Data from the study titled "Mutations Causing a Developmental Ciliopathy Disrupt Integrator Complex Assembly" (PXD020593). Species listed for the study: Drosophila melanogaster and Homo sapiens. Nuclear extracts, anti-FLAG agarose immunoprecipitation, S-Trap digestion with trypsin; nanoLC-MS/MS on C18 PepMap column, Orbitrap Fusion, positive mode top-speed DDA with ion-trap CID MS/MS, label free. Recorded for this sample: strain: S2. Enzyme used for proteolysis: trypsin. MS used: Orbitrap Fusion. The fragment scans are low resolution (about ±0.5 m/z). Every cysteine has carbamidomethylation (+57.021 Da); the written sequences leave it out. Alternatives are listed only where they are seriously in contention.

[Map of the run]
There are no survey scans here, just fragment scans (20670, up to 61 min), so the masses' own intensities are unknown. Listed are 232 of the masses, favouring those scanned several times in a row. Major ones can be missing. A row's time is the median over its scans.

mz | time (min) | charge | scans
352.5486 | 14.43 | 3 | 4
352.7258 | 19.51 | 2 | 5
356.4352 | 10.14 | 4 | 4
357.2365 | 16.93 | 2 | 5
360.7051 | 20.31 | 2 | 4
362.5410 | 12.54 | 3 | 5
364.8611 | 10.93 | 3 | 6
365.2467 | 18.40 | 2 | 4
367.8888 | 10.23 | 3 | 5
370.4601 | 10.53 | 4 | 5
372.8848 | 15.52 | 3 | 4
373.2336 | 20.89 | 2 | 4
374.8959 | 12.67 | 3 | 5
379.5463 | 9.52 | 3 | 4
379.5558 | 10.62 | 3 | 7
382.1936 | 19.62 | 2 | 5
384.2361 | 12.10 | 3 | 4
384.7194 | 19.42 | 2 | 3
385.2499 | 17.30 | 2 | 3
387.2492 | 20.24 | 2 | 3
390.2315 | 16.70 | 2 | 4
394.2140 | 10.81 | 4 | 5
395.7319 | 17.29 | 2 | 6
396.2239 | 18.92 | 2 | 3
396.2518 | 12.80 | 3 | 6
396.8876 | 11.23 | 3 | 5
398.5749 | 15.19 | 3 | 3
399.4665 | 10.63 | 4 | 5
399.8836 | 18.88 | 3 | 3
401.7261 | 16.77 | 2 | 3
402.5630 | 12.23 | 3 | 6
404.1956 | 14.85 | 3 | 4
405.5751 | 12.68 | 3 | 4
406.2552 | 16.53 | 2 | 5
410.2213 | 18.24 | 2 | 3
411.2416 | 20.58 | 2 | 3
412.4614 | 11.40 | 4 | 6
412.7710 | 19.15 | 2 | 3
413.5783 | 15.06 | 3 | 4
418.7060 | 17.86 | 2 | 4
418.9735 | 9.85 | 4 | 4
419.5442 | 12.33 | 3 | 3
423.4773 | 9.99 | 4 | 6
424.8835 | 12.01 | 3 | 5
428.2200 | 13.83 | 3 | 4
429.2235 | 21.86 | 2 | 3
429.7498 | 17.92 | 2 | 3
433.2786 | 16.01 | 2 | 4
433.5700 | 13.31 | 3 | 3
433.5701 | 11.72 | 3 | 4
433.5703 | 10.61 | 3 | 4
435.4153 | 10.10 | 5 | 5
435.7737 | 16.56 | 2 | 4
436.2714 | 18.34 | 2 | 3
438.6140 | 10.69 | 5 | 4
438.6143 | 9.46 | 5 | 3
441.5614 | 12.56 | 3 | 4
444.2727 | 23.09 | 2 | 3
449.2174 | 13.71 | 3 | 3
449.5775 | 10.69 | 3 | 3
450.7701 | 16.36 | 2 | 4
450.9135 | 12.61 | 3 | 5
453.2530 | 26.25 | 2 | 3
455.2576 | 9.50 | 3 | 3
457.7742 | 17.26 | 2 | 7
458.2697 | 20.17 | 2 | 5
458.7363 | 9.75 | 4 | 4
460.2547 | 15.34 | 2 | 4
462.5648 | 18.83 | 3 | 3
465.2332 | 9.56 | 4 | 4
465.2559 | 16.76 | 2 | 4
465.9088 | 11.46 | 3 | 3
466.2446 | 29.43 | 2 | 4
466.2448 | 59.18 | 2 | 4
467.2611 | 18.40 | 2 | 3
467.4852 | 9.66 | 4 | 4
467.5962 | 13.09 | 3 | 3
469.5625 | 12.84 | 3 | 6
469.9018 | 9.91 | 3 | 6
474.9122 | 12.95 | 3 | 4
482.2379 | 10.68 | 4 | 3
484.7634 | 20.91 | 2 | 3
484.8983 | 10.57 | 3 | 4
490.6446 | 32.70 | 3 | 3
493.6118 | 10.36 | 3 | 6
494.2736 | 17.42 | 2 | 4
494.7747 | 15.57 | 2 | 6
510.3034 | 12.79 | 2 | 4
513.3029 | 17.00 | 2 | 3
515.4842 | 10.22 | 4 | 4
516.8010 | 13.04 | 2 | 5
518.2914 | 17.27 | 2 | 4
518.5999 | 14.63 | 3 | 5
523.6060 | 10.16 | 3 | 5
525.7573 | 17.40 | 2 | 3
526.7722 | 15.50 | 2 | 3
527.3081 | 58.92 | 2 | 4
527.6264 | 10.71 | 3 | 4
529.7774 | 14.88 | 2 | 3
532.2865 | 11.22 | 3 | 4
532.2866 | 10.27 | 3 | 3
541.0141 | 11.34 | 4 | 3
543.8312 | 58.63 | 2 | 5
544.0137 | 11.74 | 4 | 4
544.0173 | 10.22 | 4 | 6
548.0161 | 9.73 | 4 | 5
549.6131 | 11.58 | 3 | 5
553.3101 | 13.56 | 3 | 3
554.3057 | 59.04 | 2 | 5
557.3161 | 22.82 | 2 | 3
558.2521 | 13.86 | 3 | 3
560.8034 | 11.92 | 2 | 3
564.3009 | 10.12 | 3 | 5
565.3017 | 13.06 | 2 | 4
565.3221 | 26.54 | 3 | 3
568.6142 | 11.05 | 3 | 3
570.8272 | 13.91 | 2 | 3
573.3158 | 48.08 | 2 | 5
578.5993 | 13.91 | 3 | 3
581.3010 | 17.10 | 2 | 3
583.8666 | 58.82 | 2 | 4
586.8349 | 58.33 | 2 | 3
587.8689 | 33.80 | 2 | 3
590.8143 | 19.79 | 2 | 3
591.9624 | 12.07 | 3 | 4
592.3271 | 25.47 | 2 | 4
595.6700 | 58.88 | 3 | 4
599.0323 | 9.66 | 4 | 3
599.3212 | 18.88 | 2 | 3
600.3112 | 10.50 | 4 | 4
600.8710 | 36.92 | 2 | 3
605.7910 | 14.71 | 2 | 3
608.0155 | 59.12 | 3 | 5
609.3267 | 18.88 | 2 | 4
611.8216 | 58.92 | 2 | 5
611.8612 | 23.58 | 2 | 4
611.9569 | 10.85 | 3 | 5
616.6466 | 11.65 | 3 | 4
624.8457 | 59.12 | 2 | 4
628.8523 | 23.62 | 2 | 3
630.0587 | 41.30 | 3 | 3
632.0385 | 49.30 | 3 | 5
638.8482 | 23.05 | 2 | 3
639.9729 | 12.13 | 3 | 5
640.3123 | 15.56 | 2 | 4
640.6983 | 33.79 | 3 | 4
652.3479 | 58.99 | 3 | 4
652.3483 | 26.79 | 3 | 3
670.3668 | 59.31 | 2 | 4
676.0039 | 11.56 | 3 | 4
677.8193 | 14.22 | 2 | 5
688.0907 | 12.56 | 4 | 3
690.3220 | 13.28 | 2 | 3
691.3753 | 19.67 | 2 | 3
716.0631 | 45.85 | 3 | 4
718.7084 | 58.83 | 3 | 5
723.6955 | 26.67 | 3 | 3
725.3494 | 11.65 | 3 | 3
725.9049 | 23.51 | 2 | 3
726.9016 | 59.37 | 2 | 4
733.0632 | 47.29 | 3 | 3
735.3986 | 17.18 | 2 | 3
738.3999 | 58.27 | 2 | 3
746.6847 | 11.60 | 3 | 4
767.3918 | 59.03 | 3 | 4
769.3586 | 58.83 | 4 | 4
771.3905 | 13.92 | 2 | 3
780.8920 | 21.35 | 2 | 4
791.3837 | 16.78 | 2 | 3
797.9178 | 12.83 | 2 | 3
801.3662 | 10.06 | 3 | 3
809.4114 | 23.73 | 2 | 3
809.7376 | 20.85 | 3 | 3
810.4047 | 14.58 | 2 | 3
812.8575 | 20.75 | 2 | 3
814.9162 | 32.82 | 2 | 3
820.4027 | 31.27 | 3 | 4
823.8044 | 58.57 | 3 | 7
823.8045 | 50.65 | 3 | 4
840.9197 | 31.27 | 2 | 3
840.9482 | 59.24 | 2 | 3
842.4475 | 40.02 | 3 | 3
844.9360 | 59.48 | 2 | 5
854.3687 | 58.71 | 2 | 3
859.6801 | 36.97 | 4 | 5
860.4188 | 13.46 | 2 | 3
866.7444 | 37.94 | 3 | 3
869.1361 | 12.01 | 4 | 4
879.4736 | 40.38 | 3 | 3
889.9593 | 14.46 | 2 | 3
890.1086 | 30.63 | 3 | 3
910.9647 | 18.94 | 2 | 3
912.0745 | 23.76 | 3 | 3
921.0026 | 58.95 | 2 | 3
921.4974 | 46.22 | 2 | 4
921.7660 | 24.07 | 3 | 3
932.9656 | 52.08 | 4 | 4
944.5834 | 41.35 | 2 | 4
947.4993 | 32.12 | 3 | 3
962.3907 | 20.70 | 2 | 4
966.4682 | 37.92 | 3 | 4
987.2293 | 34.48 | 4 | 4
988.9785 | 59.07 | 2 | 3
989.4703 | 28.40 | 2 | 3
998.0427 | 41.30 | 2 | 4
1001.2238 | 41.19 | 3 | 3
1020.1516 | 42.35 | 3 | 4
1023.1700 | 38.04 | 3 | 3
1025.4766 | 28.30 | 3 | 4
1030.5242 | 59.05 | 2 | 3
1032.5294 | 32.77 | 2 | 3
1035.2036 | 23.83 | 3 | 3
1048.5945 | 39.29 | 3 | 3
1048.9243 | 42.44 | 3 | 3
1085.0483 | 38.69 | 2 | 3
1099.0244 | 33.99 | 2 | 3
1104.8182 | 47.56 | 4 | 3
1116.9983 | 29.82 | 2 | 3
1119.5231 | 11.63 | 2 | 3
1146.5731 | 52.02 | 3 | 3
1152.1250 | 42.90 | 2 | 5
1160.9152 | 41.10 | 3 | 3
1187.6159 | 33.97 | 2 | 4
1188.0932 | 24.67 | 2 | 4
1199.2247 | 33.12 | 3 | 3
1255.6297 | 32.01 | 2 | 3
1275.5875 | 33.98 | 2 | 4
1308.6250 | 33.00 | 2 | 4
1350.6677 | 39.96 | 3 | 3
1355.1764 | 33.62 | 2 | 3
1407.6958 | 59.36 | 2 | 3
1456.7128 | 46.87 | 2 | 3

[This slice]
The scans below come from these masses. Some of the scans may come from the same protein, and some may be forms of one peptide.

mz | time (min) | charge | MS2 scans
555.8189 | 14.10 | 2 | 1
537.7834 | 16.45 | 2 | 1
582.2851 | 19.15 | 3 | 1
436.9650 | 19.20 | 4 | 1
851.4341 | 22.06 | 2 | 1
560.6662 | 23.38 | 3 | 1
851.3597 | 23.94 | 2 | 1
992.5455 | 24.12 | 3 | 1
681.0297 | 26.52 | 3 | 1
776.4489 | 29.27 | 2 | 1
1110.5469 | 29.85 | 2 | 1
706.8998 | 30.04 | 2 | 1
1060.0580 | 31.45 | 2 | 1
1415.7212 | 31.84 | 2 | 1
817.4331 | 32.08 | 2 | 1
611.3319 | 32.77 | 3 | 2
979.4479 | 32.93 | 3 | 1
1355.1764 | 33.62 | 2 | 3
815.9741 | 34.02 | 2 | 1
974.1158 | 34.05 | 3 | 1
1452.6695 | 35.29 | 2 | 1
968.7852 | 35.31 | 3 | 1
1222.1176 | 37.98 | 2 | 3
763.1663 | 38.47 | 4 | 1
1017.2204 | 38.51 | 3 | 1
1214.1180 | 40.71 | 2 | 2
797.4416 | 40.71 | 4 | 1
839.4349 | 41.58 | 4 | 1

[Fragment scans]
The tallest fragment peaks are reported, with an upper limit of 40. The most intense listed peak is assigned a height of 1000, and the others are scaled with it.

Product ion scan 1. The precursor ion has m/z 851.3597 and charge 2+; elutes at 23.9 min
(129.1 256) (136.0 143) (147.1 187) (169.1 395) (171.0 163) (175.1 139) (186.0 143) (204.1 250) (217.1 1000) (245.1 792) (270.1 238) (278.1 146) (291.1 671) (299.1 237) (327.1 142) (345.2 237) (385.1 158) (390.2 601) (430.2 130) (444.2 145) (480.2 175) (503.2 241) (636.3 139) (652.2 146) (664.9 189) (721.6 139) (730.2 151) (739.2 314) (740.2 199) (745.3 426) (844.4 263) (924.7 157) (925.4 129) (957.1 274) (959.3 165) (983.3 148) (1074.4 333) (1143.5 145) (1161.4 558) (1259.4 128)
Peaks accounted for: 129.1 is y1-18; 147.1 is y1 or a2; 175.1 is b2; 270.1 is b3-18; 278.1 is y2; 327.1 is b4-18; 345.2 is b4; 444.2 is b5; 480.2 is y4; 652.2 is y6; 739.2 is y7; 983.3 is y9; 1143.5 is y10
Top hit: SSLGVDCMLSGDSDMK - 99%
Protein: T-complex protein 1 subunit epsilon (CCT5, Q7KKI0)

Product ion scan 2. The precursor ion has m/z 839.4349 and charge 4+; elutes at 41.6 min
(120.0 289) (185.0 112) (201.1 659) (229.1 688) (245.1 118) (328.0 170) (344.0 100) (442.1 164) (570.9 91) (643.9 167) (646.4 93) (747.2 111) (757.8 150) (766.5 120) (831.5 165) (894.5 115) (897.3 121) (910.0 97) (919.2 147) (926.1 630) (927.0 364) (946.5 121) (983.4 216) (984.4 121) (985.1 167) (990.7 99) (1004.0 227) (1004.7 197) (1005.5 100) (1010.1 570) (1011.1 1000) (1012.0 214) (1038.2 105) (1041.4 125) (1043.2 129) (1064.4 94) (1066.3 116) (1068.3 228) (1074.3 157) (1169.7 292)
Peaks accounted for: 120.0 is immonium F; 201.1 is a2; 229.1 is b2; 328.0 is b3; 442.1 is y4; 643.9 is y11(2+); 766.5 is y14(2+); 831.5 is y7; 897.3 is y16(2+); 926.1 is y17(2+); 946.5 is y8; 1010.1 is y28(3+); 1011.1 is y19(2+); 1074.3 is b10 or y9; 1169.7 is y22(2+)
Top hit: DIVPSEQTFGFLGLGMMGSTIVKDLIYTGHK - 90%
Protein: Cytokine-like nuclear factor N-PAC (Ndf, Q8T079)

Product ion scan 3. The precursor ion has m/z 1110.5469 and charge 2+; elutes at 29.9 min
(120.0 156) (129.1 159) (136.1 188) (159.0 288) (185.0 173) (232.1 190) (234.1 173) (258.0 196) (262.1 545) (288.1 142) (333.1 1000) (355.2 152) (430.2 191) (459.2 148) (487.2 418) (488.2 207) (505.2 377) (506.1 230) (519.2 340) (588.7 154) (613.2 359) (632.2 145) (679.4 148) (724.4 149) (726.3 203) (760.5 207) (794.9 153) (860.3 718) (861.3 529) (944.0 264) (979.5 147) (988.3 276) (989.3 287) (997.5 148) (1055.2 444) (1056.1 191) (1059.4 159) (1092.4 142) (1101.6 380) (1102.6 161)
Peaks accounted for: 120.0 is immonium F; 129.1 is y1-18; 159.0 is immonium W; 234.1 is a2; 262.1 is b2; 333.1 is y2 or b3; 430.2 is y3; 487.2 is y4; 519.2 is b4; 632.2 is b5; 860.3 is y7; 944.0 is y15(2+) or b16(2+); 979.5 is y16(2+); 988.3 is y8; 1101.6 is y9; 1102.6 is y9 M+1
Top hit: NFAWIEENNIKPFEGPWK via the M+1 peak - 75%; alternatively NFAWIEENN(+0.98)IKPFEGPWK - 10%
Protein: Cytokine-like nuclear factor N-PAC (Ndf, Q8T079)

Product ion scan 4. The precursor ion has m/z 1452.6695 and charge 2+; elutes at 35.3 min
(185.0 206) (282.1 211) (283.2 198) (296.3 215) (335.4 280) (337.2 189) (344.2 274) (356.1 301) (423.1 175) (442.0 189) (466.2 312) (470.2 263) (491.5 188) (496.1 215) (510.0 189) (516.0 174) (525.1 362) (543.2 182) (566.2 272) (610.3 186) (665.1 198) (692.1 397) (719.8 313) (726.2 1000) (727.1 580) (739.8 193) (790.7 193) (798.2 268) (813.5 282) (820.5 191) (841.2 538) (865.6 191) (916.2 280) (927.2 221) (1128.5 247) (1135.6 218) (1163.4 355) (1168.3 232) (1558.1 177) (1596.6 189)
Peaks accounted for: 335.4 is y3; 337.2 is a4; 466.2 is y4; 525.1 is b5; 610.3 is a6; 726.2 is y6; 727.1 is y6 M+1; 820.5 is b14(2+); 841.2 is y7; 865.6 is b8; 1168.3 is y10
Top hit: HGGLCLVQTTDFFYPIVDDPYMMGK - 90%
Protein: Inactive selenide, water dikinase-like protein (Sps1, O18373)

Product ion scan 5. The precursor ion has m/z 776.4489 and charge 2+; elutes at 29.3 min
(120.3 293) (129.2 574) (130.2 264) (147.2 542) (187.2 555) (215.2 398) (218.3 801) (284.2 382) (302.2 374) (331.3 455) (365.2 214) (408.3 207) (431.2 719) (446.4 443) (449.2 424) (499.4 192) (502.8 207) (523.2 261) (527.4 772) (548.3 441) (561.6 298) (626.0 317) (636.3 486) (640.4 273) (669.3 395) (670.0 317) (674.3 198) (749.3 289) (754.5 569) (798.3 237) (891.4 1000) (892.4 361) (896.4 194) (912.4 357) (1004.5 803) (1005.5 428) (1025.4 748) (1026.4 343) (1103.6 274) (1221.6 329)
Peaks accounted for: 120.3 is immonium F; 129.2 is y1-18; 147.2 is y1; 187.2 is a2; 215.2 is b2; 218.3 is y2; 284.2 is b3-18; 302.2 is b3; 331.3 is y3; 431.2 is b4-18; 446.4 is y8(2+); 449.2 is b4; 502.8 is y9(2+); 527.4 is y5; 548.3 is b5; 626.0 is y11(2+); 640.4 is y6; 669.3 is y12(2+); 754.5 is y7; 798.3 is b7; 891.4 is y8; 892.4 is y8 M+1; 912.4 is b8; 1004.5 is y9; 1005.5 is y9 M+1; 1025.4 is b9; 1026.4 is b9 M+1; 1103.6 is y10; 1221.6 is b11
Top hit: DVSFVIHNLPVIAK - 99%
Protein: Inactive selenide, water dikinase-like protein (Sps1, O18373)

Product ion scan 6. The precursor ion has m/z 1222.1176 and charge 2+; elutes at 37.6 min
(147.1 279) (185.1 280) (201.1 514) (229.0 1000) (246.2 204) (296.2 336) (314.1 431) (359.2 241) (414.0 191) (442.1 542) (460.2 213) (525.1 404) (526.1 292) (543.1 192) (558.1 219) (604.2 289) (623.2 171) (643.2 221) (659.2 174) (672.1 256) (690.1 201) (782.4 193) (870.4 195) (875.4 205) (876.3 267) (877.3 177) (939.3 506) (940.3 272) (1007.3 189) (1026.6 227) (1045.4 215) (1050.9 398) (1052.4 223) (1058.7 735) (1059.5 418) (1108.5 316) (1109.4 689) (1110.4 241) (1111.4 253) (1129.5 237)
Peaks accounted for: 147.1 is y1; 201.1 is a2; 229.0 is b2; 246.2 is y2; 359.2 is y3; 460.2 is y4; 604.2 is y6; 623.2 is b6-18; 870.4 is b8; 939.3 is y9; 940.3 is y9 M+1; 1052.4 is y10; 1058.7 is y20(2+); 1108.5 is y21(2+); 1109.4 is y11; 1110.4 is y11 M+1
Top hit: DIVPSEQTFGFLGLGMM(+15.99)GSTIVK - 55%; alternatively DIVPSEQTFGFLGLGM(+15.99)MGSTIVK - 40%
Protein: Cytokine-like nuclear factor N-PAC (Ndf, Q8T079)

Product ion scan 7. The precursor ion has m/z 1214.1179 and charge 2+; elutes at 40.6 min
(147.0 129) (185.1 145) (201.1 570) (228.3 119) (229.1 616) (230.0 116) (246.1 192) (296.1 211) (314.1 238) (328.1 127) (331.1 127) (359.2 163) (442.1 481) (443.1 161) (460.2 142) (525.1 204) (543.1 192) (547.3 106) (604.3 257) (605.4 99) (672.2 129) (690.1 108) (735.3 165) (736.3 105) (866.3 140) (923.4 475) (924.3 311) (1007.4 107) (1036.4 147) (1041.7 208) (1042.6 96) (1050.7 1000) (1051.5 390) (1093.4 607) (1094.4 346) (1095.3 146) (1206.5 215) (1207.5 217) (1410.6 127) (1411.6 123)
Peaks accounted for: 147.0 is y1; 201.1 is a2; 229.1 is b2; 246.1 is y2; 328.1 is b3; 359.2 is y3; 460.2 is y4; 547.3 is y5; 604.3 is y6; 605.4 is y6 M+1; 735.3 is y7; 866.3 is y8; 923.4 is y9; 924.3 is y9 M+1; 1036.4 is y10; 1050.7 is y20(2+); 1093.4 is y11; 1094.4 is y11 M+1; 1206.5 is y12; 1410.6 is y14; 1411.6 is y14 M+1
Top hit: DIVPSEQTFGFLGLGMMGSTIVK - 99%
Protein: Cytokine-like nuclear factor N-PAC (Ndf, Q8T079)

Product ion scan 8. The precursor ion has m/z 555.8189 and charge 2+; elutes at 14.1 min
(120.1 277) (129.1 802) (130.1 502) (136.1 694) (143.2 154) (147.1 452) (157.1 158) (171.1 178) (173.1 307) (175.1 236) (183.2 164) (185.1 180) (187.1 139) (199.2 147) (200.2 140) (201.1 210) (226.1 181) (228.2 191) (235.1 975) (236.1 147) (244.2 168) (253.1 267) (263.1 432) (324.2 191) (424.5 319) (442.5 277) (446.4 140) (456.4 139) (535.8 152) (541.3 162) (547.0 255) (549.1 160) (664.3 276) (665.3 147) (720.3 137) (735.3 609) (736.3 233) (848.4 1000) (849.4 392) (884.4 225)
Peaks accounted for: 129.1 is y1-18; 147.1 is y1; 235.1 is a2; 263.1 is b2; 547.0 is precursor-18(2+); 664.3 is y5; 665.3 is y5 M+1; 735.3 is y6; 736.3 is y6 M+1; 848.4 is y7; 849.4 is y7 M+1
Top hit: YVIAYRPTK - 98%
Protein: SAGA-associated factor 29kDa (Sgf29, Q9W2I4)

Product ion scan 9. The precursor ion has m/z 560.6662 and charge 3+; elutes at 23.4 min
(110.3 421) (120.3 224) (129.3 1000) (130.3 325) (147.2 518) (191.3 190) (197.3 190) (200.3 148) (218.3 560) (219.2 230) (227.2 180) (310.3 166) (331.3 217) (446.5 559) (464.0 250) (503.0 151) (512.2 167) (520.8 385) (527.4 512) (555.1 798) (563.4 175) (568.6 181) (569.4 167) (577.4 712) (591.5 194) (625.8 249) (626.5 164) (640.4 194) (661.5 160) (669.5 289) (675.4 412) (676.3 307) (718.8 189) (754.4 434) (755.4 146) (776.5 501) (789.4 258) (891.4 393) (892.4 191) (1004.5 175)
Compared with scan 5, the neutral mass is about 128.09 Da heavier. Recurring here: that scan's y5, y6, y7, y8, y8(2+), y9, y9(2+) and y12(2+).
Peaks accounted for: 110.3 is immonium H; 120.3 is immonium F; 147.2 is y1; 200.3 is y2-18; 218.3 is y2; 227.2 is b2-17; 331.3 is y3; 446.5 is y8(2+); 464.0 is b8(2+); 503.0 is y9(2+); 520.8 is b9(2+); 527.4 is y5; 577.4 is b10(2+) or b5; 625.8 is y11(2+) or b11(2+); 640.4 is y6; 669.5 is y12(2+); 675.4 is b12(2+); 718.8 is y13(2+); 754.4 is y7; 755.4 is y7 M+1; 776.5 is y14(2+); 789.4 is b7; 891.4 is y8; 892.4 is y8 M+1; 1004.5 is y9
Top hit: KDVSFVIHNLPVIAK - 99%
Protein: Inactive selenide, water dikinase-like protein (Sps1, O18373)

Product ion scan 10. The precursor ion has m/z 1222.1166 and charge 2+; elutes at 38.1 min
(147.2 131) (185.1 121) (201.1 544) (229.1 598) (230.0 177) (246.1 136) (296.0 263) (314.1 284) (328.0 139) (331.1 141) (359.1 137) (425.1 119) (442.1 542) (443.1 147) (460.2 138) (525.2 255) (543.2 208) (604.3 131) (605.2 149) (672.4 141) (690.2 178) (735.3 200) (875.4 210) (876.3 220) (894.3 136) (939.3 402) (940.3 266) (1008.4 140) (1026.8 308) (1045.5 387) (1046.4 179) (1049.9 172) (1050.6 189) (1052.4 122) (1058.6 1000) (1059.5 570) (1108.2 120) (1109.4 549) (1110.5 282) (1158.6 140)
Against scan 7, this peptide measures about 16.00 Da heavier. Shared peaks include scan 7's b2, b3, y1, y2, y3, y4, y6 and y7. Shifted by that mass, divided by the ion's charge: that scan's y9 to 939.3, y10 to 1052.4, y11 to 1109.4, y20(2+) to 1058.6.
Peaks accounted for: 147.2 is y1; 201.1 is a2; 229.1 is b2; 246.1 is y2; 328.0 is b3; 359.1 is y3; 425.1 is b4; 442.1 is y4-18; 443.1 is y4-18 M+1; 460.2 is y4; 604.3 is y6; 735.3 is y7; 939.3 is y9; 940.3 is y9 M+1; 1052.4 is y10; 1058.6 is y20(2+); 1108.2 is y21(2+); 1109.4 is y11; 1110.5 is y11 M+1
Top hit: DIVPSEQTFGFLGLGM(+15.99)MGSTIVK - 85%; alternatively DIVPSEQTFGFLGLGMM(+15.99)GSTIVK - 15%
Protein: Cytokine-like nuclear factor N-PAC (Ndf, Q8T079)

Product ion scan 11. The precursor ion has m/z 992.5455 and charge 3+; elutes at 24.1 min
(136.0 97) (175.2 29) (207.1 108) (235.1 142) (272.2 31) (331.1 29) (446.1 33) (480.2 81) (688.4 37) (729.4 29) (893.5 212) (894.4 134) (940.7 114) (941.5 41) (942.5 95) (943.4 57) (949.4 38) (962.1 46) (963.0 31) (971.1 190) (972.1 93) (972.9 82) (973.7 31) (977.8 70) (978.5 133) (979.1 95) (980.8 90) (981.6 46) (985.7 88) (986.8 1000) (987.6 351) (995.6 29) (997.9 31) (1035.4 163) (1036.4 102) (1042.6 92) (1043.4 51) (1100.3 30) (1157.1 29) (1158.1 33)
Peaks accounted for: 175.2 is y1; 331.1 is y3-18; 480.2 is y4; 940.7 is y26(3+); 962.1 is y17-18(2+); 971.1 is y17(2+); 985.7 is b18(2+); 986.8 is precursor-18(3+); 1035.4 is b10; 1036.4 is b10 M+1
Top hit: RAPNAIALLDRPVVTRPEAQVIDMSSR - 60%
Protein: Cytokine-like nuclear factor N-PAC (Ndf, Q8T079), if the peptide is right

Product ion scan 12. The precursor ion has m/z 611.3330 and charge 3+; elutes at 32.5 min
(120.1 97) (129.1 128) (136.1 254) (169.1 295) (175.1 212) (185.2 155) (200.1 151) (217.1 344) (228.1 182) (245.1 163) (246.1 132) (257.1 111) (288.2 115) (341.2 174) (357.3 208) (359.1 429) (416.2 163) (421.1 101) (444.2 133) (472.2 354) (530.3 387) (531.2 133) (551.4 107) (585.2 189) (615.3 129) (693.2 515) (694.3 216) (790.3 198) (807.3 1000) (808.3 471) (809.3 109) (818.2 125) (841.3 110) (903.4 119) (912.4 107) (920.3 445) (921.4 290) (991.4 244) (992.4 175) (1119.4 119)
Peaks accounted for: 136.1 is immonium Y; 175.1 is y1; 217.1 is a2; 245.1 is b2; 288.2 is y2; 341.2 is b3-18; 357.3 is b6(2+); 359.1 is b3; 416.2 is y3; 421.1 is b7(2+); 444.2 is a4; 472.2 is b4; 530.3 is y4; 531.2 is y4 M+1; 585.2 is b5; 693.2 is y5; 694.3 is y5 M+1; 790.3 is y6-17; 807.3 is y6; 808.3 is y6 M+1; 841.3 is b7; 903.4 is y7-17; 912.4 is b8; 920.3 is y7; 921.4 is y7 M+1; 991.4 is y8; 992.4 is y8 M+1; 1119.4 is y9
Top hit: IMNLLQQALNYNQLR - 99%
Protein: NHP2-like protein 1 homolog (hoip, Q9U3Z7)

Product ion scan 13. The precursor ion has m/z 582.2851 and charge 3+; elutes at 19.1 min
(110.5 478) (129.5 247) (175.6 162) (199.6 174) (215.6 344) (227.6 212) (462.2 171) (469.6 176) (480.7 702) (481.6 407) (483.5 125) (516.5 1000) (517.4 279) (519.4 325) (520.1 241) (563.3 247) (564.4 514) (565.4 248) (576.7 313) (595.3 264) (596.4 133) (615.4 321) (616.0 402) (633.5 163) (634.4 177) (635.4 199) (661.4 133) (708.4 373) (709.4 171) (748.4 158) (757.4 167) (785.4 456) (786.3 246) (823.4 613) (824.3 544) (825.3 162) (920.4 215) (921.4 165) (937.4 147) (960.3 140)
Peaks accounted for: 462.2 is b8(2+) or y4-18; 480.7 is y8(2+); 516.5 is y9(2+); 519.4 is b9(2+); 576.7 is precursor-18(3+); 595.3 is y5; 615.4 is y11(2+); 633.5 is b11(2+); 708.4 is y6; 709.4 is y6 M+1; 785.4 is b7; 786.3 is b7 M+1; 823.4 is y7; 960.3 is y8
Top hit: RPFDPTAHDLDASFR - 99%
Protein: Inactive selenide, water dikinase-like protein (Sps1, O18373)

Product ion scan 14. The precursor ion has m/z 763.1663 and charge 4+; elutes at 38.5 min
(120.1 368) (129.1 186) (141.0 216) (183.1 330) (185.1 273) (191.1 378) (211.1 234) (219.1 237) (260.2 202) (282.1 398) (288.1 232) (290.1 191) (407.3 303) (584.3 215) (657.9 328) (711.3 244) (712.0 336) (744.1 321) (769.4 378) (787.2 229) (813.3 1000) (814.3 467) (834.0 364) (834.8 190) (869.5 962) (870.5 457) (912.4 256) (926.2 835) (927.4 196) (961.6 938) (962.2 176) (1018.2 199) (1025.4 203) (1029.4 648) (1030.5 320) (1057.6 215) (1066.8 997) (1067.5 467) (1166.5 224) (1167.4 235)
Peaks accounted for: 120.1 is immonium F; 129.1 is y1-18; 191.1 is a2; 219.1 is b2; 260.2 is y2; 288.1 is b3-18; 584.3 is y10(2+); 711.3 is y20(3+); 769.4 is y14(2+); 834.0 is y15(2+); 869.5 is y16(2+); 926.2 is y17(2+); 961.6 is y18(2+); 1018.2 is y19(2+); 1029.4 is y9; 1030.5 is y9 M+1; 1057.6 is y20-18(2+); 1066.8 is y20(2+); 1166.5 is y10 or y22(2+)
Top hit: AFSVALESIPLALAENSGLHPIETLSELK - 90%
Protein: T-complex protein 1 subunit epsilon (CCT5, Q7KKI0)

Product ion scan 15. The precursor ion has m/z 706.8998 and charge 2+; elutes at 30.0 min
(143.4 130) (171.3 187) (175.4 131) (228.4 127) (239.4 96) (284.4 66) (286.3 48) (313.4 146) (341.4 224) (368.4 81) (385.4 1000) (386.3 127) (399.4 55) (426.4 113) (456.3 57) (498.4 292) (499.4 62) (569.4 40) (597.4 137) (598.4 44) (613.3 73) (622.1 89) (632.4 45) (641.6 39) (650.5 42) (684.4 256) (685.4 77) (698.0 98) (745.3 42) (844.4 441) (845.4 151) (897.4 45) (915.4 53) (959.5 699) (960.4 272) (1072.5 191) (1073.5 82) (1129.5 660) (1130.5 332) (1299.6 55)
Peaks accounted for: 143.4 is a2; 171.3 is b2; 175.4 is y1; 284.4 is b3; 313.4 is a4; 341.4 is b4; 368.4 is y3-17; 385.4 is y3; 386.3 is y3 M+1; 426.4 is a5; 498.4 is y4; 499.4 is y4 M+1; 569.4 is b6; 597.4 is y5; 598.4 is y5 M+1; 622.1 is y11(2+); 641.6 is y12-18(2+); 650.5 is y12(2+); 684.4 is y6; 685.4 is y6 M+1; 698.0 is precursor-18(2+); 844.4 is y7; 845.4 is y7 M+1; 897.4 is b9-18; 915.4 is b9; 959.5 is y8; 960.4 is y8 M+1; 1072.5 is y9; 1073.5 is y9 M+1; 1129.5 is y10; 1130.5 is y10 M+1; 1299.6 is y12
Top hit: IGIGLDCSVIPLR - 99%
Protein: Inactive selenide, water dikinase-like protein (Sps1, O18373)

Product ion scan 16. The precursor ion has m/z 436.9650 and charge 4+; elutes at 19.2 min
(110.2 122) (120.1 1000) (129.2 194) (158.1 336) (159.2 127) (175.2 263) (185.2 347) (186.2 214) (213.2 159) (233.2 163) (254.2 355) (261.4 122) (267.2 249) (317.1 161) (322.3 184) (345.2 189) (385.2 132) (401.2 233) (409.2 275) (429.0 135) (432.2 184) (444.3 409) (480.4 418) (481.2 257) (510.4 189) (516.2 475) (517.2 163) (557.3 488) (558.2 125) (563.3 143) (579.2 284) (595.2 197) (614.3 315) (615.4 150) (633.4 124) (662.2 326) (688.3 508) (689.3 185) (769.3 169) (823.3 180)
Same neutral mass as scan 13, in a different charge state and at about the same time. Shared peaks include that scan's b11(2+), y5 and y7.
Peaks accounted for: 110.2 is immonium H; 120.1 is immonium F; 129.2 is a1; 175.2 is y1; 254.2 is b2; 322.3 is y2; 401.2 is b3; 409.2 is y3; 480.4 is y4; 510.4 is b9-18(2+); 516.2 is b4 or y9(2+); 595.2 is y5; 633.4 is b11(2+); 823.3 is y7
Top hit: RPFDPTAHDLDASFR - 99%
Protein: Inactive selenide, water dikinase-like protein (Sps1, O18373)

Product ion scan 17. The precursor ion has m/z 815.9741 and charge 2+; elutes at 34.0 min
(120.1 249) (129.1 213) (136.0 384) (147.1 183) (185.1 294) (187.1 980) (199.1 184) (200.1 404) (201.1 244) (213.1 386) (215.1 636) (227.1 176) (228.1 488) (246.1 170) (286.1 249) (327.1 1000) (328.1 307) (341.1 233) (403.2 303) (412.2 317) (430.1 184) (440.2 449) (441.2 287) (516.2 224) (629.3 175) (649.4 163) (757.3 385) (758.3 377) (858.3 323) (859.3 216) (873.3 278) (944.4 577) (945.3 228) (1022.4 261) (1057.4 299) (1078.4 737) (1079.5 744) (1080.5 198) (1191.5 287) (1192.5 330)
Peaks accounted for: 129.1 is y1-18; 136.0 is immonium Y; 147.1 is y1; 185.1 is a2; 213.1 is b2; 327.1 is b3; 412.2 is y4-18 or a4; 430.1 is y4; 440.2 is b4; 757.3 is y7; 858.3 is y8; 859.3 is y8 M+1; 1078.4 is y10; 1191.5 is y11
Top hit: VLNILGYTPTELLGK - 99%
Protein: Aryl hydrocarbon receptor nuclear translocator homolog (tgo, O15945)

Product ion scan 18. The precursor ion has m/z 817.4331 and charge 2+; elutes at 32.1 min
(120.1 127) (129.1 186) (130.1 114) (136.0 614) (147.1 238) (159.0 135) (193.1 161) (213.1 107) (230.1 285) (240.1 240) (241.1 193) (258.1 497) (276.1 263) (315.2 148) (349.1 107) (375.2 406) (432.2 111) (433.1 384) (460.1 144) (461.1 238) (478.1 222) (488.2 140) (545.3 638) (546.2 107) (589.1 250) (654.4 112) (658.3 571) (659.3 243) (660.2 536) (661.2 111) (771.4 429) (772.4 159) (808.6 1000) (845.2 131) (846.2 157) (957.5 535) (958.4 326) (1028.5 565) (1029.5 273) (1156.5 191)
Peaks accounted for: 136.0 is immonium Y; 147.1 is y1; 159.0 is immonium W; 230.1 is a2; 240.1 is b2-18; 258.1 is b2; 276.1 is y2; 315.2 is b3; 375.2 is y3; 460.1 is b4-18; 461.1 is b4-17; 478.1 is b4; 488.2 is y4; 545.3 is y5; 546.2 is y5 M+1; 589.1 is b5-17; 658.3 is y6; 660.2 is b6-17 or y11(2+); 771.4 is y7; 772.4 is y7 M+1; 808.6 is precursor-18(2+); 845.2 is b7-18; 846.2 is b7-17; 957.5 is y8; 958.4 is y8 M+1; 1028.5 is y9; 1029.5 is y9 M+1; 1156.5 is y10
Top hit: QEGYQAWIIGIVEK - 99%
Protein: Inactive selenide, water dikinase-like protein (Sps1, O18373)

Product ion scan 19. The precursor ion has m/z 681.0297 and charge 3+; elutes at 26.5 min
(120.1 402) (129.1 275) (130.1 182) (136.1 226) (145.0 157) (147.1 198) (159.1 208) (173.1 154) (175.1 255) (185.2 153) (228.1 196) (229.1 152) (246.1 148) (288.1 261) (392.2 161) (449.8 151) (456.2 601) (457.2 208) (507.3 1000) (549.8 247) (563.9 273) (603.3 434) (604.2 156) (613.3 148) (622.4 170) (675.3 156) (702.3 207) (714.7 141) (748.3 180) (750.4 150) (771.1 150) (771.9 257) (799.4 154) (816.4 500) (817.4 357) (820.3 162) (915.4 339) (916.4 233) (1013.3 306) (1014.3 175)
Peaks accounted for: 120.1 is immonium F; 129.1 is y1-18; 147.1 is y1; 228.1 is y2-18; 246.1 is y2; 392.2 is b7(2+); 449.8 is b8(2+); 456.2 is y4; 457.2 is y4 M+1; 507.3 is b9(2+); 603.3 is y5; 604.2 is y5 M+1; 613.3 is b11(2+); 675.3 is precursor-18(3+); 702.3 is y6; 799.4 is y7-17; 816.4 is y7; 915.4 is y8; 916.4 is y8 M+1; 1013.3 is b9; 1014.3 is b9 M+1
Top hit: HKPTFGDDDIVNVFPIVK - 99%
Protein: Protein clueless (clu, A1ZAB5)

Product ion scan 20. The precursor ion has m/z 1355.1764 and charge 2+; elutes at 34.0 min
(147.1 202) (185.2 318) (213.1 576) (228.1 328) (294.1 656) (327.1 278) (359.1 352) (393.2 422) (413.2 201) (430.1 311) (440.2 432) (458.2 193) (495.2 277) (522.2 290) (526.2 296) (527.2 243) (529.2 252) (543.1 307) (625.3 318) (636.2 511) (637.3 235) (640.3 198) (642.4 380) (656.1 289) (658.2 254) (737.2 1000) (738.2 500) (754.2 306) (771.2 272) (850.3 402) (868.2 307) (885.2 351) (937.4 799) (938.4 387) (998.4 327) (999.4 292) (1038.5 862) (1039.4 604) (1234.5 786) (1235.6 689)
Peaks accounted for: 147.1 is y1; 213.1 is b2; 294.1 is y2; 393.2 is y3; 440.2 is b4; 522.2 is y4; 625.3 is b6-17; 636.2 is y5; 637.3 is y5 M+1; 642.4 is b6; 737.2 is y6; 738.2 is y6 M+1; 754.2 is b7-17; 771.2 is b7; 850.3 is y7; 868.2 is b8-17; 885.2 is b8; 937.4 is y8; 938.4 is y8 M+1; 998.4 is b9; 1038.5 is y9; 1039.4 is y9 M+1; 1234.5 is y11; 1235.6 is y11 M+1
Top hit: LVLNMAENLDQSM(+15.99)PVTSITNEVFK - 99%
Protein: Cytokine-like nuclear factor N-PAC (Ndf, Q8T079)

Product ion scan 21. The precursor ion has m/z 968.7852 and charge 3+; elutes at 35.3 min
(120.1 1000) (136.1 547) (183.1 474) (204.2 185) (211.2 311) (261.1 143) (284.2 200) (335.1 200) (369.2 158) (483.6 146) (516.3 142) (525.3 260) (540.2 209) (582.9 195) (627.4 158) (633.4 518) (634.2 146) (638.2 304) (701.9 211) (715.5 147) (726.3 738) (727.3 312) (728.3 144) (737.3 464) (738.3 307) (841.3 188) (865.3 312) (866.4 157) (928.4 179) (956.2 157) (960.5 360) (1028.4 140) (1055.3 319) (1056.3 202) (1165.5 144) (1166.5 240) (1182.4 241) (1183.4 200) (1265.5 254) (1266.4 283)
Same neutral mass as scan 4, in a different charge state and at about the same time. Shared peaks include scan 4's b8, y3, y6 and y7.
Peaks accounted for: 120.1 is immonium F; 136.1 is immonium Y; 183.1 is b4(2+); 204.2 is y2; 335.1 is y3; 369.2 is b7(2+); 483.6 is b9(2+); 525.3 is b10-18(2+) or b5; 633.4 is y11(2+); 638.2 is b6; 726.3 is y6; 727.3 is y6 M+1; 737.3 is b7; 841.3 is y7; 865.3 is b8; 866.4 is b8 M+1; 956.2 is y8; 1055.3 is y9; 1056.3 is y9 M+1; 1165.5 is b11-17; 1182.4 is b11; 1183.4 is b11 M+1; 1265.5 is y11
Top hit: HGGLCLVQTTDFFYPIVDDPYMMGK - 99%
Protein: Inactive selenide, water dikinase-like protein (Sps1, O18373)

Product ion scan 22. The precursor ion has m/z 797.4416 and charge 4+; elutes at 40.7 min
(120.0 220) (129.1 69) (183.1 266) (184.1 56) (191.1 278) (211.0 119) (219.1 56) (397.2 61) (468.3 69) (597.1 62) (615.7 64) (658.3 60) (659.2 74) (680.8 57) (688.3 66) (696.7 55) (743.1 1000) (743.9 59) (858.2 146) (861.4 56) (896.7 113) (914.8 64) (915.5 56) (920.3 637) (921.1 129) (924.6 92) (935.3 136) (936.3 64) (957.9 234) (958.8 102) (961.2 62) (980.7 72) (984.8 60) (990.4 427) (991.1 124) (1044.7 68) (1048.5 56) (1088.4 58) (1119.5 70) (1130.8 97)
Peaks accounted for: 120.0 is immonium F; 129.1 is y1-18; 191.1 is a2; 219.1 is b2; 468.3 is y7(2+); 597.1 is b6-18; 658.3 is y5; 688.3 is y11(2+); 696.7 is y17(3+); 858.2 is y22(3+) or y14(2+); 896.7 is y23(3+); 920.3 is y24(3+); 935.3 is y7; 936.3 is y7 M+1; 957.9 is y25(3+); 980.7 is y16(2+); 990.4 is y26(3+); 1044.7 is y17(2+); 1048.5 is y8; 1119.5 is y9; 1130.8 is y19(2+)
Top hit: AFPLADAQLTAKIMNLLQQALNYNQLRK - 99%
Protein: NHP2-like protein 1 homolog (hoip, Q9U3Z7)

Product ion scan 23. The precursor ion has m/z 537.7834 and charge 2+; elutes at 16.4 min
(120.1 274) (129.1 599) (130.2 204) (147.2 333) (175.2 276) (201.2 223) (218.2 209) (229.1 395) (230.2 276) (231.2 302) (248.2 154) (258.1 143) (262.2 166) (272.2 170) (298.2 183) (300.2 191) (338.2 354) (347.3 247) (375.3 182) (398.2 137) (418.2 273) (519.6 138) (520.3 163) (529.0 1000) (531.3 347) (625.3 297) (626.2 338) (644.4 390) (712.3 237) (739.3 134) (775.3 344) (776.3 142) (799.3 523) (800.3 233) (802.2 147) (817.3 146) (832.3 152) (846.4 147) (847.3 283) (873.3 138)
Peaks accounted for: 129.1 is y1-18; 147.2 is y1; 201.2 is a3 or y2-17; 218.2 is y2; 229.1 is b3; 272.2 is a4; 300.2 is b4; 347.3 is y3; 418.2 is y4; 529.0 is precursor-18(2+); 531.3 is y5; 644.4 is y6; 775.3 is y7; 776.3 is y7 M+1; 846.4 is y8
Top hit: GGNAMIIAEAK - 99%
Protein: T-complex protein 1 subunit epsilon (CCT5, Q7KKI0)

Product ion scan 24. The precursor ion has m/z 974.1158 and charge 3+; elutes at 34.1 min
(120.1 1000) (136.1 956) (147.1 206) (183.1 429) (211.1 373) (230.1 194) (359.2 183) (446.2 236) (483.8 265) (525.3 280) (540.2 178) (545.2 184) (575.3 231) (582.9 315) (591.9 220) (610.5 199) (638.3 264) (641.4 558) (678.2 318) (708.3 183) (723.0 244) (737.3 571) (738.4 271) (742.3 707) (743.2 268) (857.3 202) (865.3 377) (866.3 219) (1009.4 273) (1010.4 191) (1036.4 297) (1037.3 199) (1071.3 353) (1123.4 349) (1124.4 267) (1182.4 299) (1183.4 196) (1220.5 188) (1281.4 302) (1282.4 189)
Against scan 21, this peptide measures about 15.99 Da heavier. Recurring here: that scan's b4(2+), b6, b7, b8, b9(2+) and b11. Shifted by that mass, divided by the ion's charge: that scan's y6 to 742.3, y7 to 857.3, y9 to 1071.3, y11 to 1281.4, y11(2+) to 641.4.
Peaks accounted for: 120.1 is immonium F; 136.1 is immonium Y; 147.1 is y1; 183.1 is b4(2+); 483.8 is b9(2+); 525.3 is b10-18(2+) or b5; 591.9 is b11(2+); 638.3 is b6; 641.4 is y11(2+); 723.0 is y12(2+); 737.3 is b7; 738.4 is b7 M+1; 742.3 is y6; 743.2 is y6 M+1; 857.3 is y7; 865.3 is b8; 866.3 is b8 M+1; 1071.3 is y9; 1182.4 is b11; 1183.4 is b11 M+1; 1220.5 is b21(2+); 1281.4 is y11; 1282.4 is y11 M+1
Top hit: HGGLCLVQTTDFFYPIVDDPYM(+15.99)MGK - 65%; alternatively HGGLCLVQTTDFFYPIVDDPYMM(+15.99)GK - 30%
Protein: Inactive selenide, water dikinase-like protein (Sps1, O18373)

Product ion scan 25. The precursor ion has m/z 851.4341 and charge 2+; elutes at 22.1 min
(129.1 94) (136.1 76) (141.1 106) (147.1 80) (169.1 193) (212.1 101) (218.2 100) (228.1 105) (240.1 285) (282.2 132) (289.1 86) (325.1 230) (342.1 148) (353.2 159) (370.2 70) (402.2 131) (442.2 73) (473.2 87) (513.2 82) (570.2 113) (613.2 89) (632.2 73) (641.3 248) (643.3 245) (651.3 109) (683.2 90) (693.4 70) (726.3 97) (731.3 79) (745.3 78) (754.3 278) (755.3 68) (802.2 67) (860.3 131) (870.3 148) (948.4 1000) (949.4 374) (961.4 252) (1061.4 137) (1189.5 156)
Peaks accounted for: 129.1 is y1-18; 136.1 is immonium Y; 141.1 is a2; 147.1 is y1; 169.1 is b2; 212.1 is a3; 218.2 is y2; 240.1 is b3; 325.1 is a4; 353.2 is b4; 513.2 is b5; 570.2 is b6; 613.2 is a7; 641.3 is b7; 651.3 is y6; 754.3 is b8; 755.3 is b8 M+1; 948.4 is y9; 949.4 is y9 M+1; 1061.4 is y10; 1189.5 is y12
Top hit: APALCGAIPAEGNYVAK - 99%
Protein: SAGA-associated factor 29kDa (Sgf29, Q9W2I4)

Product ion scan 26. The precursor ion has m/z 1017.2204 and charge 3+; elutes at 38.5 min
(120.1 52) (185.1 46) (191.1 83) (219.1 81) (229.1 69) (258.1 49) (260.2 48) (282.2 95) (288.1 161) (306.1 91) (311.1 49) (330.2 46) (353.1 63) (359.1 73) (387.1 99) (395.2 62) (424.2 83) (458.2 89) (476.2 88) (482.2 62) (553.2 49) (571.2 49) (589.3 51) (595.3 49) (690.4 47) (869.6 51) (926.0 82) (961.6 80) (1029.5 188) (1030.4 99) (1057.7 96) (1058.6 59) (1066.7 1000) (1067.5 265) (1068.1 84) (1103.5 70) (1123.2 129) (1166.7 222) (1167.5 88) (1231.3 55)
The same neutral mass as scan 14, at another charge and at about the same time. Shared peaks include scan 14's b2, y2, y9, y16(2+), y17(2+), y18(2+) and y20(2+).
Peaks accounted for: 120.1 is immonium F; 191.1 is a2; 219.1 is b2; 260.2 is y2; 288.1 is b3-18; 306.1 is b3; 387.1 is b4-18; 458.2 is b5-18 or y4-18; 476.2 is y4 or b5; 690.4 is y6; 869.6 is y16(2+); 926.0 is y17(2+); 961.6 is y18(2+); 1029.5 is y9; 1030.4 is y9 M+1; 1057.7 is y20-18(2+); 1066.7 is y20(2+); 1123.2 is y21(2+); 1166.7 is y10 or y22(2+)
Top hit: AFSVALESIPLALAENSGLHPIETLSELK - 99%
Protein: T-complex protein 1 subunit epsilon (CCT5, Q7KKI0)

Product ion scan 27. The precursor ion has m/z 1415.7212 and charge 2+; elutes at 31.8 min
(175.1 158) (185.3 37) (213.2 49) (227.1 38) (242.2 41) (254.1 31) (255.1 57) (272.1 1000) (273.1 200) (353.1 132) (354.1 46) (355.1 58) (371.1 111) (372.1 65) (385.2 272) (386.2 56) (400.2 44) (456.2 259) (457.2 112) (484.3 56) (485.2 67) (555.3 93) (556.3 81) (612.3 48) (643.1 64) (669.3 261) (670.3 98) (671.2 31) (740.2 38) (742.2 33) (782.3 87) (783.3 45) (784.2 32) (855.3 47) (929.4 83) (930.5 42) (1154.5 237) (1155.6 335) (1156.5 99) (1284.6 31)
Peaks accounted for: 175.1 is y1; 213.2 is b2; 254.1 is y2-18; 255.1 is y2-17; 272.1 is y2 or a3; 353.1 is b4-18; 371.1 is b4; 385.2 is y3; 386.2 is y3 M+1; 456.2 is y4; 484.3 is b5; 555.3 is y5; 612.3 is b6; 669.3 is y6; 670.3 is y6 M+1; 740.2 is b7; 782.3 is y7; 783.3 is y7 M+1; 855.3 is b8; 929.4 is y8; 930.5 is y8 M+1; 1154.5 is y10
Top hit: LVSALQQDYSAQDQEPQFLNVAIPR - 99%
Protein: Inactive selenide, water dikinase-like protein (Sps1, O18373)

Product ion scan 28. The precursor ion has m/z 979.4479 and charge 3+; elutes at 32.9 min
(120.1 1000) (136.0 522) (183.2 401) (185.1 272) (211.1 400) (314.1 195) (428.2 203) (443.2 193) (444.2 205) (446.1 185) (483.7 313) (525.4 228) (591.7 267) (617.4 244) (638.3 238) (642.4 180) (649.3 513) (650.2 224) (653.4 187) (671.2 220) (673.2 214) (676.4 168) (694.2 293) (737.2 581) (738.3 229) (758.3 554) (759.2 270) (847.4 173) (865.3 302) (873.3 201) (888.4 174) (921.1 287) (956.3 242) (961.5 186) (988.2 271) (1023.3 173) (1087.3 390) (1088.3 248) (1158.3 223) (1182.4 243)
Compared with scan 21, the neutral mass is about 31.99 Da heavier. The peaks in common include that scan's b4(2+), b6, b7, b8 and b9(2+). Shifted by that mass, divided by the ion's charge: that scan's y6 to 758.3, y7 to 873.3, y8 to 988.2, y9 to 1087.3, y11(2+) to 649.3.
Peaks accounted for: 120.1 is immonium F; 136.0 is immonium Y; 183.2 is b4(2+); 483.7 is b9(2+); 591.7 is b11(2+); 638.3 is b6; 649.3 is y11(2+); 737.2 is b7; 738.3 is b7 M+1; 758.3 is y6; 759.2 is y6 M+1; 847.4 is b8-18; 865.3 is b8; 873.3 is y7; 988.2 is y8; 1023.3 is b18-18(2+); 1087.3 is y9; 1088.3 is y9 M+1; 1182.4 is b11 or y10-18
Top hit: HGGLCLVQTTDFFYPIVDDPYM(+15.99)M(+15.99)GK - 99%
Protein: Inactive selenide, water dikinase-like protein (Sps1, O18373)

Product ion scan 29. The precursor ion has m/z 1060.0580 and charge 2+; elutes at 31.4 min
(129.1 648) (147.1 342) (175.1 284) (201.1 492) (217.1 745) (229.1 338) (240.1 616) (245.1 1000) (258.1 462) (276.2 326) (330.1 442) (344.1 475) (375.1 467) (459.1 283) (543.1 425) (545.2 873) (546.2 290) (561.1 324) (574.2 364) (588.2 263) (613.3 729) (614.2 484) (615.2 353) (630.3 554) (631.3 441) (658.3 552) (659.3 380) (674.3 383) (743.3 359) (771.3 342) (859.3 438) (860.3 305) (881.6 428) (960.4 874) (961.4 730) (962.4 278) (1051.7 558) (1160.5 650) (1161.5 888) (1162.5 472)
Against scan 18, the neutral mass is about 485.25 Da heavier. The peaks in common include scan 18's y1, y2, y3, y5, y6 and y7. Moved by the same mass: scan 18's b2 to 743.3 (b6 here).
Peaks accounted for: 129.1 is y1-18; 147.1 is y1; 201.1 is a2; 229.1 is b2; 276.2 is y2; 330.1 is a3; 375.1 is y3; 545.2 is y5; 546.2 is y5 M+1; 658.3 is y6; 743.3 is b6; 771.3 is y7; 881.6 is y15(2+)
Top hit: DIEKQEGYQAWIIGIVEK - 99%
Protein: Inactive selenide, water dikinase-like protein (Sps1, O18373)

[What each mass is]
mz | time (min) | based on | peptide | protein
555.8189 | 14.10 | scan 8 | YVIAYRPTK | Sgf29
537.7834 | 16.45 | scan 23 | GGNAMIIAEAK | CCT5
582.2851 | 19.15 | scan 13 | RPFDPTAHDLDASFR | Sps1
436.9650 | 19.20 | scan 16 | RPFDPTAHDLDASFR | Sps1
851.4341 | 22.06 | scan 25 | APALCGAIPAEGNYVAK | Sgf29
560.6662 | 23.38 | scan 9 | KDVSFVIHNLPVIAK | Sps1
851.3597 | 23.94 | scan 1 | SSLGVDCMLSGDSDMK | CCT5
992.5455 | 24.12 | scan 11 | RAPNAIALLDRPVVTRPEAQVIDMSSR (uncertain) | Ndf, if the peptide is right
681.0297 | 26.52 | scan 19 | HKPTFGDDDIVNVFPIVK | clu
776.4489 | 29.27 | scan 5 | DVSFVIHNLPVIAK | Sps1
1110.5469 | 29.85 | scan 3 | NFAWIEENNIKPFEGPWK via the M+1 peak (modification uncertain) | Ndf
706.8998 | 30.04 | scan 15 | IGIGLDCSVIPLR | Sps1
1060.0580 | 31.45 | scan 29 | DIEKQEGYQAWIIGIVEK | Sps1
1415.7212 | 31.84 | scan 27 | LVSALQQDYSAQDQEPQFLNVAIPR | Sps1
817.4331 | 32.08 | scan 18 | QEGYQAWIIGIVEK | Sps1
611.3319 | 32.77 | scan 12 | IMNLLQQALNYNQLR | hoip
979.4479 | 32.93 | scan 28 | HGGLCLVQTTDFFYPIVDDPYM(+15.99)M(+15.99)GK | Sps1
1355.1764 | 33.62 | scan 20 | LVLNMAENLDQSM(+15.99)PVTSITNEVFK | Ndf
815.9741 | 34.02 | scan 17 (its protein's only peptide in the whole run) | VLNILGYTPTELLGK | tgo (rests on one peptide)
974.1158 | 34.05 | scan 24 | HGGLCLVQTTDFFYPIVDDPYM(+15.99)MGK (site uncertain) | Sps1
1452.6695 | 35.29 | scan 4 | HGGLCLVQTTDFFYPIVDDPYMMGK | Sps1
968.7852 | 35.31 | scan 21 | HGGLCLVQTTDFFYPIVDDPYMMGK | Sps1
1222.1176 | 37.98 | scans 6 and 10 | DIVPSEQTFGFLGLGM(+15.99)MGSTIVK (site uncertain) | Ndf
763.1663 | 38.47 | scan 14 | AFSVALESIPLALAENSGLHPIETLSELK | CCT5
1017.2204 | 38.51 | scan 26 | AFSVALESIPLALAENSGLHPIETLSELK | CCT5
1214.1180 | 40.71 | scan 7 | DIVPSEQTFGFLGLGMMGSTIVK | Ndf
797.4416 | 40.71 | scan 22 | AFPLADAQLTAKIMNLLQQALNYNQLRK | hoip
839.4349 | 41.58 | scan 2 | DIVPSEQTFGFLGLGMMGSTIVKDLIYTGHK | Ndf

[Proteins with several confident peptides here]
- Scans 1, 14, 23 and 26: 3 peptides of T-complex protein 1 subunit epsilon (CCT5, Q7KKI0). These scans cover residues 390-400, 451-479 and 488-503 of its 542 residues.
- Scans 2, 3, 6, 7, 10 and 20: 4 peptides of Cytokine-like nuclear factor N-PAC (Ndf, Q8T079). These scans cover residues 66-83, 310-340 and 558-581 of its 602 residues. Scan 11 may belong here too.
- Scans 4, 5, 9, 13, 15, 16, 18, 21, 24, 27, 28 and 29: 8 peptides of Inactive selenide, water dikinase-like protein (Sps1, O18373). These scans cover residues 25-39, 61-123, 306-320 and 361-378 of its 398 residues.
- Scans 8 and 25: 2 peptides of SAGA-associated factor 29kDa (Sgf29, Q9W2I4). These scans cover residues 126-142 and 268-276 of its 289 residues.
- Scans 12 and 22: 2 peptides of NHP2-like protein 1 homolog (hoip, Q9U3Z7). These scans cover residues 9-36 of its 127 residues.